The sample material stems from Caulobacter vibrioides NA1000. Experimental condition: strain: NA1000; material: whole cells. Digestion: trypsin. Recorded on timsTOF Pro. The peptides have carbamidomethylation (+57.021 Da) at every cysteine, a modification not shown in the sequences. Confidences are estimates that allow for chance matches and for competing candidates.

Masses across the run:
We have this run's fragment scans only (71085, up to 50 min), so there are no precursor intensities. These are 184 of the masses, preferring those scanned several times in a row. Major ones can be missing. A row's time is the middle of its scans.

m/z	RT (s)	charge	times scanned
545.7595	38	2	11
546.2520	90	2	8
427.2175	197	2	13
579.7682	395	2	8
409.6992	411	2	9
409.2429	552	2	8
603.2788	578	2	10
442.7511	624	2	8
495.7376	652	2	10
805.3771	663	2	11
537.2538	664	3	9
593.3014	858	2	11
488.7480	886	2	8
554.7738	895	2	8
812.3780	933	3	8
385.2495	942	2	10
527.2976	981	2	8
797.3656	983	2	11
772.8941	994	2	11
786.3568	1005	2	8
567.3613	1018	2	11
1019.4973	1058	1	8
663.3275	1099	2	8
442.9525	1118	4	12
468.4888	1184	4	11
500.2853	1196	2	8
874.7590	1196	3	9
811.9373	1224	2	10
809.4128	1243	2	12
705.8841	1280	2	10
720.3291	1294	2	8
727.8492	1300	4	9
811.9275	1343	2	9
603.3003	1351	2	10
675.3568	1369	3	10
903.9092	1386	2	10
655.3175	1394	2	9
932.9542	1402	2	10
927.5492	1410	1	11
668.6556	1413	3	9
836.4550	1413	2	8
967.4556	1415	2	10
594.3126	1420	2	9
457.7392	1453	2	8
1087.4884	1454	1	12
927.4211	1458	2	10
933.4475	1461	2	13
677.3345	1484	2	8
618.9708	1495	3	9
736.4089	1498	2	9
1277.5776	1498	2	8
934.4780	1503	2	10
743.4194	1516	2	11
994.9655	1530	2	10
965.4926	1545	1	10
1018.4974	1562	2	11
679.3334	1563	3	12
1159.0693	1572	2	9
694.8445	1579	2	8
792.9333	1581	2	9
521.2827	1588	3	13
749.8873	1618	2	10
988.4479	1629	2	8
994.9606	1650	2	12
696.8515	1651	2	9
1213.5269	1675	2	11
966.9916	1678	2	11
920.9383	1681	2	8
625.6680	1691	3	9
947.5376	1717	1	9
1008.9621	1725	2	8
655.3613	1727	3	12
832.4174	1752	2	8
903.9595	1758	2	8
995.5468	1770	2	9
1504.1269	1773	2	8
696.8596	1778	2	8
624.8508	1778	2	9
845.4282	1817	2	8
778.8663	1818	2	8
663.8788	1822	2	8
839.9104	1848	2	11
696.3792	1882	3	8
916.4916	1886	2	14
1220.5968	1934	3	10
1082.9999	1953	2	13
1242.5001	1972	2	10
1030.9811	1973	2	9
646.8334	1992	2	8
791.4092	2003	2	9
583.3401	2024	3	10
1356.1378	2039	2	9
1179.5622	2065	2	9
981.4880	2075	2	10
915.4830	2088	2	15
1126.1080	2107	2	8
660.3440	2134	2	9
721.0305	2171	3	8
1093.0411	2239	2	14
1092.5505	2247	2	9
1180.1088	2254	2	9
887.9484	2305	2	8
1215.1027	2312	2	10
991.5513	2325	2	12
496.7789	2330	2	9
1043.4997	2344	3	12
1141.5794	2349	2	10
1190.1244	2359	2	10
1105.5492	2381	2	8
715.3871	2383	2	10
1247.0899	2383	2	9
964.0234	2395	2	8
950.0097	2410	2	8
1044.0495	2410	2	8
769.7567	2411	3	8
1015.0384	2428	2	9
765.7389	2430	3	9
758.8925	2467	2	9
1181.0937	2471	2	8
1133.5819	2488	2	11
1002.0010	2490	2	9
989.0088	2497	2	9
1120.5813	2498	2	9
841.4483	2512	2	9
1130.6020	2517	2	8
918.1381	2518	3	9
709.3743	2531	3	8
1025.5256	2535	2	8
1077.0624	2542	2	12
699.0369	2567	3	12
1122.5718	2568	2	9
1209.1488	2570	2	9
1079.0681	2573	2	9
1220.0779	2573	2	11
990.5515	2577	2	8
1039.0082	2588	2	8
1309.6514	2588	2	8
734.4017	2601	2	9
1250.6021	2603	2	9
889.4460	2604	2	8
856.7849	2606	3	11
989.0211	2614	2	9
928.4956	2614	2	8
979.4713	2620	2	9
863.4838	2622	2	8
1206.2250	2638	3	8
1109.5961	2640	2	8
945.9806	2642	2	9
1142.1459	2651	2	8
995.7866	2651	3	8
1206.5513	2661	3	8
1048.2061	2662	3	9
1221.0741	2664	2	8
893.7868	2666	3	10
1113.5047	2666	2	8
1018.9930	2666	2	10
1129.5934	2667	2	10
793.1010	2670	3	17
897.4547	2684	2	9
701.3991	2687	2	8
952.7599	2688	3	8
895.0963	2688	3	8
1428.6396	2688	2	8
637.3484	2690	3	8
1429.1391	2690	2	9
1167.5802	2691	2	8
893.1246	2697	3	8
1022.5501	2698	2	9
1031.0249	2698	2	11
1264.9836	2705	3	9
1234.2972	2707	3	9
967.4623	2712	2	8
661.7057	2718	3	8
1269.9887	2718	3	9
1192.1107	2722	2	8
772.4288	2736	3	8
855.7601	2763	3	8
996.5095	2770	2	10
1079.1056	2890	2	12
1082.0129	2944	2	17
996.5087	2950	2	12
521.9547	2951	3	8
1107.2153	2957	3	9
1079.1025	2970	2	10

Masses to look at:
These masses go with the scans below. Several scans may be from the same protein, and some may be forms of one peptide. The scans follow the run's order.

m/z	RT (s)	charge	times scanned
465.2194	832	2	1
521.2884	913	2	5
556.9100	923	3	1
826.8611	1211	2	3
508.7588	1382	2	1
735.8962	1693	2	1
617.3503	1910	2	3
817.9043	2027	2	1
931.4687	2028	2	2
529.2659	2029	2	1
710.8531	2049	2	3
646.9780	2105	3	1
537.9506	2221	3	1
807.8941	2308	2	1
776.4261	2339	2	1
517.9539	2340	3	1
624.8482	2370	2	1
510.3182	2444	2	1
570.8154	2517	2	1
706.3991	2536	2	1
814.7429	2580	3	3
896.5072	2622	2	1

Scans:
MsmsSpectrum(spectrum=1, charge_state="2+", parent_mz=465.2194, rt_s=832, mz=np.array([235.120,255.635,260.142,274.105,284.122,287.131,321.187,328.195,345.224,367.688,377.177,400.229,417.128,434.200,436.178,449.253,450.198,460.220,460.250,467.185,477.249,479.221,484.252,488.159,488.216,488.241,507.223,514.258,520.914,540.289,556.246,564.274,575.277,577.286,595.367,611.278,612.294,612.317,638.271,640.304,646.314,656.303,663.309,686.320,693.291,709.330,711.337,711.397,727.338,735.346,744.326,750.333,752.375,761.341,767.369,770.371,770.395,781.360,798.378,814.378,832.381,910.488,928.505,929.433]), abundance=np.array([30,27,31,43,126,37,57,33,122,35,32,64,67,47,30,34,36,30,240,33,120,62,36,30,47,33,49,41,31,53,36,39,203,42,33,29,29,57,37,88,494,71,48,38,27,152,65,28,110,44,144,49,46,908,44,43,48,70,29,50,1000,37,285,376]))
Peak labels: 345.224 (y3), 460.250 (y4), 575.277 (y5), 646.314 (y6), 761.341 (y7), 832.381 (y8), 284.122 (b3), 328.195 (y3-NH3), 929.433 (precursor)
Ranked matches:
  PADADDVAR (very high, 99%)
From: Two-component receiver protein SpdR (spdR, A0A0H3C6B9)

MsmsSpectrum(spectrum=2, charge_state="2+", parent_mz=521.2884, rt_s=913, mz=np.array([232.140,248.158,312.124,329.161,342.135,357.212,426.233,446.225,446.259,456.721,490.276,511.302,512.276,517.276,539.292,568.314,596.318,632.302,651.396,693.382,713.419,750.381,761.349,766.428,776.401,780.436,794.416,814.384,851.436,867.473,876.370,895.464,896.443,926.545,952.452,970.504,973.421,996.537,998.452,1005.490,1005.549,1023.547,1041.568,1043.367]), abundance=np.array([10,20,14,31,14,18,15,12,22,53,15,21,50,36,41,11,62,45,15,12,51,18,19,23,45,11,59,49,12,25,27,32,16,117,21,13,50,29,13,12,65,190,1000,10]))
Peak labels: nothing assigned
Ranked matches: no reliable match

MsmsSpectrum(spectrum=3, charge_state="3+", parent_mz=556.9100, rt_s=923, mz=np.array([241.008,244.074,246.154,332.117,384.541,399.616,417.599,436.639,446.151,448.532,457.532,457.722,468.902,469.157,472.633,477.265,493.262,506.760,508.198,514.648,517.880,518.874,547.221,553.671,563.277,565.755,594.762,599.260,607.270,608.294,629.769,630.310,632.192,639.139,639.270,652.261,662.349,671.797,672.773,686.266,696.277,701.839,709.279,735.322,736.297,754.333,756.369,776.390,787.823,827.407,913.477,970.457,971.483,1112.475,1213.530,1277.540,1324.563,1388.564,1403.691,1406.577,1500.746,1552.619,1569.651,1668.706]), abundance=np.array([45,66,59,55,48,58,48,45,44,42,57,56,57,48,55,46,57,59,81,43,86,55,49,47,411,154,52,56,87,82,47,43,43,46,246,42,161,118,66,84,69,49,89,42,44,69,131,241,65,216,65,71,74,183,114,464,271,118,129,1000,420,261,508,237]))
Peak labels: 246.154 (y2), 563.277 (y5), 662.349 (y6), 776.390 (y7), 970.457 (y9), 565.755 (y10++), 1277.540 (y11), 639.270 (y11++), 1406.577 (y12), 1569.651 (y13), 1112.475 (y10-H2O), 1213.530 (y11-CH4SO), 607.270 (y11-CH4SO++), 1388.564 (y12-H2O), 1552.619 (y13-NH3), 1668.706 (precursor)
Ranked matches:
  VYEM[Oxidation]CGHNVSETAR (very high, 99%)
From: Two-component receiver protein SpdR (spdR, A0A0H3C6B9)

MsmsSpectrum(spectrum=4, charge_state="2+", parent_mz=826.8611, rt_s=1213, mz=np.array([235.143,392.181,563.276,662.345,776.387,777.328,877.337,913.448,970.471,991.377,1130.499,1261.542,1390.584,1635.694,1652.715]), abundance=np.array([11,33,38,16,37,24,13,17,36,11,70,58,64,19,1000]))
Against scan 3, the neutral mass is about 16.00 Da lighter. Recurring here: that scan's y5, y6, y7 and y9. Moved by the same mass: scan 3's y11 to 1261.542, y12 to 1390.584.
Peak labels: 563.276 (y5), 662.345 (y6), 776.387 (y7), 913.448 (y8), 970.471 (y9), 1130.499 (y10), 1261.542 (y11), 1390.584 (y12), 777.328 (y13++), 392.181 (b3), 877.337 (b7), 991.377 (b8), 235.143 (a2), 1652.715 (precursor)
Ranked matches:
  VYEMCGHNVSETAR (very high, 99%)
From: Two-component receiver protein SpdR (spdR, A0A0H3C6B9)

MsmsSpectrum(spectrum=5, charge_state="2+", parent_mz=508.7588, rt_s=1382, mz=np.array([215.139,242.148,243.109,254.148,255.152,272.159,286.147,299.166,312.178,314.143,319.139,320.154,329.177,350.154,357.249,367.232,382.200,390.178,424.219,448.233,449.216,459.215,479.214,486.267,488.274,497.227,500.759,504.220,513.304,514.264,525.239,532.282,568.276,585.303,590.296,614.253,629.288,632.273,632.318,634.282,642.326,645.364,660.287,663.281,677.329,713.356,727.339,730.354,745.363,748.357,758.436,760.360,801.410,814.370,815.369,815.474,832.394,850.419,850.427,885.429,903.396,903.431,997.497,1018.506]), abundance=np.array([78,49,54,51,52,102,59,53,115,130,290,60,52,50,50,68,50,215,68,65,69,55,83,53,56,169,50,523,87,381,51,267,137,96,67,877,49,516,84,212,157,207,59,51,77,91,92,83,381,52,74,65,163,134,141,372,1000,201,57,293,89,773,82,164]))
Peak labels: 319.139 (y2), 390.178 (y3), 504.220 (y4), 632.273 (y5), 745.363 (y6), 832.394 (y7), 903.431 (y8), 272.159 (b3), 513.304 (b5), 815.369 (y7-NH3), 885.429 (y8-H2O), 254.148 (b3-H2O), 367.232 (b4-H2O), 242.148 (IQ internal), 243.109 (QN internal)
Ranked matches:
  IASIQNAYH (very high, 99%)
From: Tas protein (CCNA_03777, A0A0H3CEA3)

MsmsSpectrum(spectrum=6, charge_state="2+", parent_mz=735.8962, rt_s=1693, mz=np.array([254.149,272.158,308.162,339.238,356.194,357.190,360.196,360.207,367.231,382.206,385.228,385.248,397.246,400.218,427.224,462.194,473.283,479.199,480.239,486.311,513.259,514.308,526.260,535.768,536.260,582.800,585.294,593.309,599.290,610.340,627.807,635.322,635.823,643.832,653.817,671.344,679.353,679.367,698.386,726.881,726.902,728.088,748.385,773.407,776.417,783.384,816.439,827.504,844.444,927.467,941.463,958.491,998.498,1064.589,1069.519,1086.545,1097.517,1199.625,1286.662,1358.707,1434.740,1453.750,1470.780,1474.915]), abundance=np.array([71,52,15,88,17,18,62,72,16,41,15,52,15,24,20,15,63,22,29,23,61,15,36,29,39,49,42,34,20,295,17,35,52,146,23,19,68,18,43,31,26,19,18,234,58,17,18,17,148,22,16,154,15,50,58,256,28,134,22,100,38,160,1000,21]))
Relative to scan 5, the neutral mass is about 454.27 Da heavier. Shared peaks include that scan's b3. Moved by the same mass: that scan's y2 to 773.407 (y6 here), y3 to 844.444 (y7 here), y4 to 958.491 (y8 here), y5 to 1086.545 (y9 here), y6 to 1199.625 (y10 here).
Peak labels: 360.196 (y3), 473.283 (y4), 610.340 (y5), 773.407 (y6), 844.444 (y7), 958.491 (y8), 1086.545 (y9), 1199.625 (y10), 1286.662 (y11), 643.832 (y11++), 679.353 (y12++), 272.158 (b3), 385.248 (b4), 698.386 (b7), 998.498 (b9), 593.309 (y5-NH3), 941.463 (y8-NH3), 1069.519 (y9-NH3), 635.322 (y11-NH3++), 254.149 (b3-H2O), 367.231 (b4-H2O), 582.800 (b11-H2O++), 726.881 (precursor-H2O++), 1470.780 (precursor), 356.194 (IQN internal), 400.218 (ASIQ internal), 635.823 (y11-NH3++ isotope)
Ranked matches:
  IASIQNAYHLANR (very high, 99%)
From: Tas protein (CCNA_03777, A0A0H3CEA3)

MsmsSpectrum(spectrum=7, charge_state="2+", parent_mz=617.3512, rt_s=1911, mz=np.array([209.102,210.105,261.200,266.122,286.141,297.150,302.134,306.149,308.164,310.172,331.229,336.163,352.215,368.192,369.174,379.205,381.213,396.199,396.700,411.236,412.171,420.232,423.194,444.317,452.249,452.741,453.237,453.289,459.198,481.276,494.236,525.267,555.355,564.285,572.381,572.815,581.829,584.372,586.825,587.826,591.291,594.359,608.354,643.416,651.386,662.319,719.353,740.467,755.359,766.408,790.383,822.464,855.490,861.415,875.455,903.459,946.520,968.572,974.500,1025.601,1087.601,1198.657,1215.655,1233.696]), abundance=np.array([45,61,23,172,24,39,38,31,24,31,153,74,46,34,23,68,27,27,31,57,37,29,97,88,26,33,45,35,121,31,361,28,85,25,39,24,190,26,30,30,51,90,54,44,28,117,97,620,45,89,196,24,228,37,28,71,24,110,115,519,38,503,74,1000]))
Peak labels: 331.229 (y3), 444.317 (y4), 572.381 (y5), 643.416 (y6), 740.467 (y7), 855.490 (y8), 968.572 (y9), 1025.601 (y10), 581.829 (y11++), 209.102 (b2), 266.122 (b3), 379.205 (b4), 494.236 (b5), 591.291 (b6), 662.319 (b7), 790.383 (b8), 903.459 (b9), 974.500 (b10), 1087.601 (b11), 555.355 (y5-NH3), 608.354 (precursor-H2O++), 1233.696 (precursor), 286.141 (GLD internal), 423.194 (HGLD internal), 481.276 (PAQLA internal), 594.359 (PAQLAL internal)
Ranked matches:
  AHGLDPAQLALK (very high, 99%)
From: Tas protein (CCNA_03777, A0A0H3CEA3)

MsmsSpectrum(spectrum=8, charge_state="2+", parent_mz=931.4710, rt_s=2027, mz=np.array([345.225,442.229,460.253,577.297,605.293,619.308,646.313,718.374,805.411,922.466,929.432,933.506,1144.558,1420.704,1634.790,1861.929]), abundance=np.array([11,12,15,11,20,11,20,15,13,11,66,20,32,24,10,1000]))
Against scan 1, this peptide measures about 932.50 Da heavier. Recurring here: scan 1's y3, y4 and y6.
Peak labels: 345.225 (y3), 460.253 (y4), 646.313 (y6), 929.432 (y9), 1144.558 (y11), 1420.704 (y13), 1634.790 (y15), 442.229 (b5), 605.293 (b6), 718.374 (b7), 805.411 (b8), 933.506 (b9), 577.297 (a6), 922.466 (precursor-H2O++), 1861.929 (precursor)
Ranked matches:
  AGVVDYLSKPADADDVAR (very high, 99%)
From: Two-component receiver protein SpdR (spdR, A0A0H3C6B9)

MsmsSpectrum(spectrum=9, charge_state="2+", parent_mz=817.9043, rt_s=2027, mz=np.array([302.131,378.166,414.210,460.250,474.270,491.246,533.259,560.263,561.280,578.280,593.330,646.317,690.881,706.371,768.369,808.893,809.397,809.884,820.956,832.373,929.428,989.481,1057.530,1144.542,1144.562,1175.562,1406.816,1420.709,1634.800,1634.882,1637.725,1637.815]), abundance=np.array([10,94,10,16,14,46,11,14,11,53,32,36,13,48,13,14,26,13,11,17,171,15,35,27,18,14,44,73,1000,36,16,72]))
Compared with scan 8, the neutral mass is about 227.13 Da lighter. The peaks in common include scan 8's y4, y6, y9, y11 and y13. Shifted by that mass: scan 8's b6 to 378.166 (b3 here), b7 to 491.246 (b4 here), b8 to 578.280 (b5 here), b9 to 706.371 (b6 here).
Peak labels: 460.250 (y4), 646.317 (y6), 832.373 (y8), 929.428 (y9), 1057.530 (y10), 1144.562 (y11), 1420.709 (y13), 768.369 (y14++), 378.166 (b3), 491.246 (b4), 578.280 (b5), 706.371 (b6), 989.481 (b9), 1175.562 (b11), 560.263 (b5-H2O), 808.893 (precursor-H2O++), 809.397 (precursor-NH3++), 1634.800 (precursor)
Ranked matches:
  VDYLSKPADADDVAR (very high, 99%)
From: Two-component receiver protein SpdR (spdR, A0A0H3C6B9)

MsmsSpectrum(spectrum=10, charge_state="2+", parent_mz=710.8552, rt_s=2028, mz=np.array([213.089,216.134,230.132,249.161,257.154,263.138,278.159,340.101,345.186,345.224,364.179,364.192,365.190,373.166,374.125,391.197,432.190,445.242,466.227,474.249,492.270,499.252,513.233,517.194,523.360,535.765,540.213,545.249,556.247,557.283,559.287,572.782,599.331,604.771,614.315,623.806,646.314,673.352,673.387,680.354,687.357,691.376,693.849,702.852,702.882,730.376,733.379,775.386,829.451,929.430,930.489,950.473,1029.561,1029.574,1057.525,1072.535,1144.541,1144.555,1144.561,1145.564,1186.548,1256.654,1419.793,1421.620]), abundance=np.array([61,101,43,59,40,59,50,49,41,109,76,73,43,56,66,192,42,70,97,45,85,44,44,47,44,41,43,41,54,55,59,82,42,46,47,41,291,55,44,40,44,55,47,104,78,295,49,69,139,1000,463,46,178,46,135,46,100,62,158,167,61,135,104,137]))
Compared with scan 9, the neutral mass is about 214.10 Da lighter. The peaks in common include scan 9's y6, y9, y10 and y11.
Peak labels: 345.224 (y3), 646.314 (y6), 929.430 (y9), 1057.525 (y10), 1144.561 (y11), 572.782 (y11++), 623.806 (b12++), 249.161 (a2), 1145.564 (y11 isotope)
Ranked matches:
  YLSKPADADDVAR (very high, 99%)
From: Two-component receiver protein SpdR (spdR, A0A0H3C6B9)

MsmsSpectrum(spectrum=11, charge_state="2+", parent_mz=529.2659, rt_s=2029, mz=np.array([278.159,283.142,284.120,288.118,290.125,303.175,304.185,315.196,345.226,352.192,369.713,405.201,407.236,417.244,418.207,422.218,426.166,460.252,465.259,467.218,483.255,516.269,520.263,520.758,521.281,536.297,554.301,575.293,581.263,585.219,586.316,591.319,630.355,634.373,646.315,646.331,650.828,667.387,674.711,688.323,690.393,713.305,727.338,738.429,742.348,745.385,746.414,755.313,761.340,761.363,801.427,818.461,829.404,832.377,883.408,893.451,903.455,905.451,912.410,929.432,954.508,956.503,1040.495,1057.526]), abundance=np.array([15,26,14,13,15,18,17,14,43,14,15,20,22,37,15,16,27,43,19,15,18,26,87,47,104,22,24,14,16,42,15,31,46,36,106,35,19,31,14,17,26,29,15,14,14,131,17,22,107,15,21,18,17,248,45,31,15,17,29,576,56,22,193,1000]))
Relative to scan 1, the neutral mass is about 128.09 Da heavier. Shared peaks include that scan's y3, y4, y6, y7 and y8.
Peak labels: 345.226 (y3), 460.252 (y4), 646.315 (y6), 761.340 (y7), 832.377 (y8), 929.432 (y9), 483.255 (b5), 713.305 (b7), 883.408 (b9), 912.410 (y9-NH3), 581.263 (b6-NH3), 520.263 (precursor-H2O++), 520.758 (precursor-NH3++), 1057.526 (precursor)
Ranked matches:
  KPADADDVAR (very high, 99%)
From: Two-component receiver protein SpdR (spdR, A0A0H3C6B9)

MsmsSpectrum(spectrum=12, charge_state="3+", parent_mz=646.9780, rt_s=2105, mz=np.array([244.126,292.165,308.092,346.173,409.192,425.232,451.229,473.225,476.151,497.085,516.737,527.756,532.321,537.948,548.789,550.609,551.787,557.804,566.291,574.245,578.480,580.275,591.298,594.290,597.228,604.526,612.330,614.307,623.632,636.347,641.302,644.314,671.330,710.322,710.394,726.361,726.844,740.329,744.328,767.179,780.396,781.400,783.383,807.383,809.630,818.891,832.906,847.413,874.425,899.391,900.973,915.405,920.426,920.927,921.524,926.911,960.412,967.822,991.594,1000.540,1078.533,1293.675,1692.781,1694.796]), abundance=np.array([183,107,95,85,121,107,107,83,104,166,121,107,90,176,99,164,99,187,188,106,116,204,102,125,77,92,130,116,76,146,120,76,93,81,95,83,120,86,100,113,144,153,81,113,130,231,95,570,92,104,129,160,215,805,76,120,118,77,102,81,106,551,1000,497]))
Peak labels: 451.229 (y3), 580.275 (y4), 780.396 (y6), 1692.781 (y14), 920.426 (y15++), 671.330 (b12-H2O++), 641.302 (precursor-NH3+++)
Ranked matches:
  VFGGQTYKDYSLEFER (high, 90%)
From: Tas protein (CCNA_03777, A0A0H3CEA3)

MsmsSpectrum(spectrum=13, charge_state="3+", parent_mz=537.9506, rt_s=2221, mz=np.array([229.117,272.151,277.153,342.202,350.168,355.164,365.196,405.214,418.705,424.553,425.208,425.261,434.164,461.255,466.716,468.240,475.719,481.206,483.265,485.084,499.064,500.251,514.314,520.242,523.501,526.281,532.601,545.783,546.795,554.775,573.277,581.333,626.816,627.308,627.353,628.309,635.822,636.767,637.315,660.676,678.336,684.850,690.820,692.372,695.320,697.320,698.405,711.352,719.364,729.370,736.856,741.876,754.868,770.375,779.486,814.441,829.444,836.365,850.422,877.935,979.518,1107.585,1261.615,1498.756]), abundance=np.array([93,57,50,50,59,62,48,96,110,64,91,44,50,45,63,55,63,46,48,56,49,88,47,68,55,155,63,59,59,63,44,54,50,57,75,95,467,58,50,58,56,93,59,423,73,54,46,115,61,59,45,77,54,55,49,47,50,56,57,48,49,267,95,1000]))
Peak labels: 272.151 (y4++), 729.370 (y5), 365.196 (y5++), 979.518 (y7), 1107.585 (y8), 635.822 (y9++), 692.372 (y10++), 1498.756 (y11), 500.251 (y11+++), 229.117 (b2), 342.202 (b3), 719.364 (b11++), 526.281 (y4-NH3), 425.208 (y6-NH3++), 545.783 (y8-NH3++), 626.816 (y9-H2O++), 627.308 (y9-NH3++), 277.153 (LY internal), 405.214 (LYQ internal), 520.242 (DLYQ internal)
Ranked matches:
  LDLYQLHWPDRR (very high, 99%)
From: Tas protein (CCNA_03777, A0A0H3CEA3)

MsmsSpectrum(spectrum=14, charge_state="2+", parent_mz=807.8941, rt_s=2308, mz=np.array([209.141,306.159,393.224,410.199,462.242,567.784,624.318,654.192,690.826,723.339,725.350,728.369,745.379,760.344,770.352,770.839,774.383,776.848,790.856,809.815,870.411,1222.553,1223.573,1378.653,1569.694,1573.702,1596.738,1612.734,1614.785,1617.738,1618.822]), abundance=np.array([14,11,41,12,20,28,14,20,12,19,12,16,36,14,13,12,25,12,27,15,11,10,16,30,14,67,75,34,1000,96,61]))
Peak labels: 306.159 (y2), 462.242 (y4), 745.379 (y6), 1222.553 (y10), 1378.653 (y12), 393.224 (b4), 723.339 (b7), 870.411 (b8), 209.141 (a2), 1614.785 (precursor)
Ranked matches:
  HVGVSNEFPWGVMR (high, 90%)
From: Tas protein (CCNA_03777, A0A0H3CEA3)

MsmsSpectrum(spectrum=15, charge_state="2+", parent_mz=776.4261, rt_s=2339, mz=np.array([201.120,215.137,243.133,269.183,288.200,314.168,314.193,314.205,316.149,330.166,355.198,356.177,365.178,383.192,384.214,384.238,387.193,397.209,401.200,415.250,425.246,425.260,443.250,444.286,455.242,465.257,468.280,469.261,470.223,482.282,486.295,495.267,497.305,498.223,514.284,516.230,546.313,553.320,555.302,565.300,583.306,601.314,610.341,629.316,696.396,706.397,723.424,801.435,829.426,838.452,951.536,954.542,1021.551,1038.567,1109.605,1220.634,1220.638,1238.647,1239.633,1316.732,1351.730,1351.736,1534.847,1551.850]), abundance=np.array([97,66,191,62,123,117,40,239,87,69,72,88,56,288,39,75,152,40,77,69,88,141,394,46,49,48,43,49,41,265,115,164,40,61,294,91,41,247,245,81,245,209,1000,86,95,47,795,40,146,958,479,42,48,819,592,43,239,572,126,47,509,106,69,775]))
Peak labels: 288.200 (y2), 425.260 (y3), 482.282 (y4), 553.320 (y5), 610.341 (y6), 723.424 (y7), 838.452 (y8), 951.536 (y9), 1038.567 (y10), 1109.605 (y11), 555.302 (y11++), 1238.647 (y12), 1351.730 (y13), 201.120 (b2), 314.205 (b3), 443.250 (b4), 514.284 (b5), 601.314 (b6), 829.426 (b8), 465.257 (y4-NH3), 706.397 (y7-NH3), 1220.638 (y12-H2O), 583.306 (b6-H2O), 696.396 (b7-H2O), 486.295 (a5), 801.435 (a8), 1551.850 (precursor), 215.137 (LE-CO internal), 243.133 (LE internal), 314.168 (LEA internal), 316.149 (SLD internal), 401.200 (LEAS internal)
Ranked matches:
  SLLEASLDLGAGHLR (very high, 99%)
From: ABC-type spermidine/putrescine transport system, permease component II (CCNA_03238, A0A0H3CB62)

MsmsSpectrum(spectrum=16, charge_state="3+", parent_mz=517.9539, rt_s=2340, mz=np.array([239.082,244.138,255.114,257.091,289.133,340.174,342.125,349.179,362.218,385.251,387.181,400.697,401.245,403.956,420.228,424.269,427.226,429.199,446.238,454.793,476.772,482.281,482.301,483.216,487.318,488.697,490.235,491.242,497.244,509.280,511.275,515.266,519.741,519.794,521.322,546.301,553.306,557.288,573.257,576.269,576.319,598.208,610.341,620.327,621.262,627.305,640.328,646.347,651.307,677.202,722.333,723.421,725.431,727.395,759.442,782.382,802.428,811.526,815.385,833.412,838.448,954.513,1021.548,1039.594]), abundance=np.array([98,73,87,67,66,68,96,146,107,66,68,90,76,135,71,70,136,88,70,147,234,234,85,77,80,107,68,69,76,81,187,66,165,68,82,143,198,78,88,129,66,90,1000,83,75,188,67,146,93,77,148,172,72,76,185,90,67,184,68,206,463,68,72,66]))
The same neutral mass as scan 15, in a different charge state and at about the same time. Shared peaks include scan 15's y4, y6, y7 and y8.
Peak labels: 482.281 (y4), 610.341 (y6), 723.421 (y7), 362.218 (y7++), 838.448 (y8), 519.794 (y10++), 1021.548 (y10-NH3), 511.275 (y10-NH3++), 546.301 (y11-H2O++)
Ranked matches:
  SLLEASLDLGAGHLR (high, 90%)
From: ABC-type spermidine/putrescine transport system, permease component II (CCNA_03238, A0A0H3CB62)

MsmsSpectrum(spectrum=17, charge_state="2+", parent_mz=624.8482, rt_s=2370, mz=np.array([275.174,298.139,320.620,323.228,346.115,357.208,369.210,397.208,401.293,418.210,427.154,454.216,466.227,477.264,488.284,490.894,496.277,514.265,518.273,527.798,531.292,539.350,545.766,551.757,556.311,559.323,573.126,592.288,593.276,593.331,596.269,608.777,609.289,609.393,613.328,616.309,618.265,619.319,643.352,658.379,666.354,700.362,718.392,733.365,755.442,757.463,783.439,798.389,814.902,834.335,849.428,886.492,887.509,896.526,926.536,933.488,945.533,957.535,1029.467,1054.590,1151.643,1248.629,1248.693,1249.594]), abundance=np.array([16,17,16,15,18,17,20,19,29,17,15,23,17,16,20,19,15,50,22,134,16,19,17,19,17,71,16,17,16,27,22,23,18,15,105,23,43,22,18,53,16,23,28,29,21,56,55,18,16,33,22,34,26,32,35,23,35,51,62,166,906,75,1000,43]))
Peak labels: 488.284 (y4), 559.323 (y5), 658.379 (y6), 757.463 (y7), 886.492 (y8), 957.535 (y9), 1054.590 (y10), 527.798 (y10++), 1151.643 (y11), 945.533 (b10), 1248.693 (precursor), 298.139 (PAE internal), 397.208 (PAEV internal), 496.277 (PAEVV internal), 593.331 (PPAEVV internal)
Ranked matches:
  PPPAEVVAALER (very high, 99%)
From: Ribosomal RNA small subunit methyltransferase A (rsmA, Q9A7N5)

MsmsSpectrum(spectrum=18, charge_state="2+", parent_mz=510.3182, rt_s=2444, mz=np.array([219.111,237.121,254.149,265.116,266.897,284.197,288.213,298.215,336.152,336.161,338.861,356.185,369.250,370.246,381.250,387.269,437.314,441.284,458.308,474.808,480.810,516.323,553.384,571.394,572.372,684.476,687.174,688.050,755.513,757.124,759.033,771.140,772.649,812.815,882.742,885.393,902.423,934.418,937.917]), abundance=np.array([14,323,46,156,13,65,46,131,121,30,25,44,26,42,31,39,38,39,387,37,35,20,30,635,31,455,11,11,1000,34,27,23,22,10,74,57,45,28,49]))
Peak labels: 387.269 (y3), 458.308 (y4), 571.394 (y5), 684.476 (y6), 755.513 (y7), 265.116 (b2), 336.152 (b3), 370.246 (y3-NH3), 441.284 (y4-NH3), 237.121 (a2), 284.197 (IAV internal), 369.250 (ALIA internal)
Ranked matches:
  TYALIAVLR (very high, 99%)
From: ABC-type spermidine/putrescine transport system, permease component II (CCNA_03238, A0A0H3CB62)

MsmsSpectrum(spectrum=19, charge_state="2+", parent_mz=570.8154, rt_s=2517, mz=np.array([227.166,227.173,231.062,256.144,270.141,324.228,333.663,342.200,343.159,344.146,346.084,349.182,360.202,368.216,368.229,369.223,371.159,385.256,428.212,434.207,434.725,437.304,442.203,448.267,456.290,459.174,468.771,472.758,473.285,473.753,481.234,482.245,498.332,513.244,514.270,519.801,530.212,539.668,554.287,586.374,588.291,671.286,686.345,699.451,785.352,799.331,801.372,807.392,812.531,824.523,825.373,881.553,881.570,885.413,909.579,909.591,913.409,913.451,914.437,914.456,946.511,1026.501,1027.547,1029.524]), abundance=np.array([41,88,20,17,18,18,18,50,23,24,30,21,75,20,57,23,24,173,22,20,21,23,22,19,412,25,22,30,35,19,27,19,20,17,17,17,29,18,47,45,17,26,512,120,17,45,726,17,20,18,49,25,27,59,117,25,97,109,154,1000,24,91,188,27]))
Peak labels: 385.256 (y3), 456.290 (y4), 686.345 (y6), 801.372 (y7), 914.456 (y8), 1027.547 (y9), 514.270 (y9++), 227.173 (b2), 368.229 (y3-NH3), 554.287 (y5-NH3), 231.062 (DD internal), 342.200 (LLD internal), 344.146 (LDD internal), 346.084 (DDD internal), 459.174 (LDDD internal)
Ranked matches:
  LLLDDDAPLR (very high, 99%)
From: Two-component receiver protein SpdR (spdR, A0A0H3C6B9)

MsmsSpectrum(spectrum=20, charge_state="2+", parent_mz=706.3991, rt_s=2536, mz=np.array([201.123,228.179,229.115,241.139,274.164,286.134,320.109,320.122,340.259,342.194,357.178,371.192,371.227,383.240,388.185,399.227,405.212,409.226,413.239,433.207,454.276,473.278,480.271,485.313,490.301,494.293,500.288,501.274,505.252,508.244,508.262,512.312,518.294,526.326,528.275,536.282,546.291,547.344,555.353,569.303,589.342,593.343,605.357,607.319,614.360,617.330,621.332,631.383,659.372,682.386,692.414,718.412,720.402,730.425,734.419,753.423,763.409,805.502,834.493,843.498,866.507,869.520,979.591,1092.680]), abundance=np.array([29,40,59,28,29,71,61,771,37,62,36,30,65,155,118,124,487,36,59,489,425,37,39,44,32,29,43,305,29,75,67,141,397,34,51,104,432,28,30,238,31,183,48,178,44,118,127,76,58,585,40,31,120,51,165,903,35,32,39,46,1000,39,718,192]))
Peak labels: 383.240 (y3), 454.276 (y4), 569.303 (y5), 682.386 (y6), 753.423 (y7), 866.507 (y8), 979.591 (y9), 490.301 (y9++), 1092.680 (y10), 320.122 (b3), 433.207 (b4), 546.291 (b5), 659.372 (b6), 843.498 (b8), 528.275 (b5-H2O), 405.212 (a4), 518.294 (a5), 631.383 (a6), 340.259 (ILL internal), 371.192 (ALDA internal), 413.239 (LALD internal)
Ranked matches:
  FGDILLALDAHVK (very high, 99%)
From: Tas protein (CCNA_03777, A0A0H3CEA3)

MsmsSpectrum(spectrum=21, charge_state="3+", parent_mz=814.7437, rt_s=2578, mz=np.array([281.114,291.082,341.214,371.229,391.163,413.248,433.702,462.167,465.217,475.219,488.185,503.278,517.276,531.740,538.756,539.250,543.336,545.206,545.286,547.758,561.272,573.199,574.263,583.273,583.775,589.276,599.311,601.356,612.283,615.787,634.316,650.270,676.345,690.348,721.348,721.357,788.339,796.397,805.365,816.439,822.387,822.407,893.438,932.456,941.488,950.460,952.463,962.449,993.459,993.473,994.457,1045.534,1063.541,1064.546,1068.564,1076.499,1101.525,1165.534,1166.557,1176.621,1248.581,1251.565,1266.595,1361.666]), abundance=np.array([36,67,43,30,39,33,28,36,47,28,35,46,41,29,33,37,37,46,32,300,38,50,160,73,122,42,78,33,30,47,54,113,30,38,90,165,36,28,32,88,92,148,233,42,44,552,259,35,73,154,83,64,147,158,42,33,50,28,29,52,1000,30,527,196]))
Peak labels: 503.278 (y4), 634.316 (y5), 721.357 (y6), 822.407 (y7), 893.438 (y8), 950.460 (y9), 1063.541 (y10), 1176.621 (y11), 650.270 (b5), 993.459 (b8), 547.758 (b9++), 1165.534 (b10), 583.273 (b10++), 1266.595 (b11), 690.348 (b12++), 371.229 (y3-NH3), 805.365 (y7-NH3), 932.456 (y9-H2O), 1045.534 (y10-H2O), 1076.499 (b9-H2O), 538.756 (b9-H2O++), 539.250 (b9-NH3++), 574.263 (b10-H2O++), 1248.581 (b11-H2O), 1361.666 (b12-H2O), 391.163 (ATSM internal), 462.167 (SMDQ internal), 994.457 (b8 isotope), 1064.546 (y10 isotope)
Ranked matches:
  FCDARPFVTATIIGATSMDQLK (very high, 99%)
From: Tas protein (CCNA_03777, A0A0H3CEA3)

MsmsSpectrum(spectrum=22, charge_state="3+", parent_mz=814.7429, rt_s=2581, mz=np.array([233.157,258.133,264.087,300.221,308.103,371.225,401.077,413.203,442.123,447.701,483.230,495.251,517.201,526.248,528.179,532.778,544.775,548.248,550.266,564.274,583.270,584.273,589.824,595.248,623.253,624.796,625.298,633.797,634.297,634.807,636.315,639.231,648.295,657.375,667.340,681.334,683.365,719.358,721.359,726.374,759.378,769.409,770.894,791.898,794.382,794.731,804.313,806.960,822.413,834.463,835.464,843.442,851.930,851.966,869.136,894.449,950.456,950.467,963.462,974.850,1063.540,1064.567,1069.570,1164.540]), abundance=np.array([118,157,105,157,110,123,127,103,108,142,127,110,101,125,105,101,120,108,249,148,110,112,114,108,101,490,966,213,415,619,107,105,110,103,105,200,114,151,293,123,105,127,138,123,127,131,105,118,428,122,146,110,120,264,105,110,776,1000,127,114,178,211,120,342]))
The same precursor as scan 21 and at about the same time. The peaks in common include scan 21's b10++, y6, y7, y9 and y10.
Peak labels: 721.359 (y6), 822.413 (y7), 950.456 (y9), 1063.540 (y10), 308.103 (b2), 447.701 (b7++), 583.270 (b10++), 633.797 (b11++), 371.225 (y3-NH3), 624.796 (b11-H2O++), 625.298 (b11-NH3++), 681.334 (b12-H2O++)
Ranked matches:
  FCDARPFVTATIIGATSMDQLK (high, 90%)
From: Tas protein (CCNA_03777, A0A0H3CEA3)

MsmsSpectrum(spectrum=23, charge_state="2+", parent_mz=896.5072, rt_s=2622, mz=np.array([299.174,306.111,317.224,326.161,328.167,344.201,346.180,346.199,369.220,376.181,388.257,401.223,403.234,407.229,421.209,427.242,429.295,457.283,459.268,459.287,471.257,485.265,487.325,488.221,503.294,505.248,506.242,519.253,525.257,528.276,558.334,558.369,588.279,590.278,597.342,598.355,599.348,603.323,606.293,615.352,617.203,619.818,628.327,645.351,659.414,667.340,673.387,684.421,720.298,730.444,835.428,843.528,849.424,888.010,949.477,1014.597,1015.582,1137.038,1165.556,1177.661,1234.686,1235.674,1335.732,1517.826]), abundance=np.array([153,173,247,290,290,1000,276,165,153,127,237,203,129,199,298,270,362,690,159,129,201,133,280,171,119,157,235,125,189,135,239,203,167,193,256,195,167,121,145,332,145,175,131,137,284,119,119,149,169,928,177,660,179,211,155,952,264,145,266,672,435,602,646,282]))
Peak labels: 317.224 (y3), 388.257 (y4), 487.325 (y5), 558.369 (y6), 659.414 (y7), 730.444 (y8), 843.528 (y9), 1014.597 (y11), 1177.661 (y12), 1234.686 (y13), 1335.732 (y14), 344.201 (b3), 457.283 (b4), 558.334 (b5), 615.352 (b6), 835.428 (b8), 949.477 (b9), 597.342 (b6-H2O), 888.010 (precursor-NH3++), 299.174 (NIA internal), 328.167 (MLT-H2O internal), 346.180 (MLT internal), 459.268 (IMLT internal)
Ranked matches:
  VIMLTGYGNIATAVAAVK (very high, 99%)
From: Two-component receiver protein SpdR (spdR, A0A0H3C6B9)

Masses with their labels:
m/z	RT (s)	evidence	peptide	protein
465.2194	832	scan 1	PADADDVAR	spdR
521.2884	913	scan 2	unassigned	-
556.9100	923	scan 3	VYEM[Oxidation]CGHNVSETAR	spdR
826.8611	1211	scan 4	VYEMCGHNVSETAR	spdR
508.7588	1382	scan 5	IASIQNAYH	Tas protein (A0A0H3CEA3)
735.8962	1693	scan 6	IASIQNAYHLANR	Tas protein (A0A0H3CEA3)
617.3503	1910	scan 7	AHGLDPAQLALK	Tas protein (A0A0H3CEA3)
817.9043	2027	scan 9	VDYLSKPADADDVAR	spdR
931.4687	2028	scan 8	AGVVDYLSKPADADDVAR	spdR
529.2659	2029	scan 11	KPADADDVAR	spdR
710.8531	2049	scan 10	YLSKPADADDVAR	spdR
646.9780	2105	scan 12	VFGGQTYKDYSLEFER	Tas protein (A0A0H3CEA3)
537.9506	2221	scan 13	LDLYQLHWPDRR	Tas protein (A0A0H3CEA3)
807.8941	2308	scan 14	HVGVSNEFPWGVMR	Tas protein (A0A0H3CEA3)
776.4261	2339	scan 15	SLLEASLDLGAGHLR	ABC-type spermidine/putrescine transport system, permease component II (A0A0H3CB62)
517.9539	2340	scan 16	SLLEASLDLGAGHLR	ABC-type spermidine/putrescine transport system, permease component II (A0A0H3CB62)
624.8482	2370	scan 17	PPPAEVVAALER	rsmA
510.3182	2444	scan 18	TYALIAVLR	ABC-type spermidine/putrescine transport system, permease component II (A0A0H3CB62)
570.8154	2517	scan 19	LLLDDDAPLR	spdR
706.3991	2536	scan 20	FGDILLALDAHVK	Tas protein (A0A0H3CEA3)
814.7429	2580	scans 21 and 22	FCDARPFVTATIIGATSMDQLK	Tas protein (A0A0H3CEA3)
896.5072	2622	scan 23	VIMLTGYGNIATAVAAVK	spdR

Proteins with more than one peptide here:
- Scans 1, 3, 4, 8, 9, 10, 11, 19 and 23: 8 peptides of Two-component receiver protein SpdR (spdR, A0A0H3C6B9). These scans cover residues 17-26, 88-123 and 153-166 of its 185 residues.
- Scans 5, 6, 7, 12, 13, 14, 20, 21 and 22: 8 peptides of Tas protein (CCNA_03777, A0A0H3CEA3). These scans cover residues 131-142, 145-173, 179-192, 205-217 and 287-320 of its 350 residues.
- Scans 15, 16 and 18: 2 peptides of ABC-type spermidine/putrescine transport system, permease component II (CCNA_03238, A0A0H3CB62). These scans cover residues 125-133 and 202-216 of its 306 residues.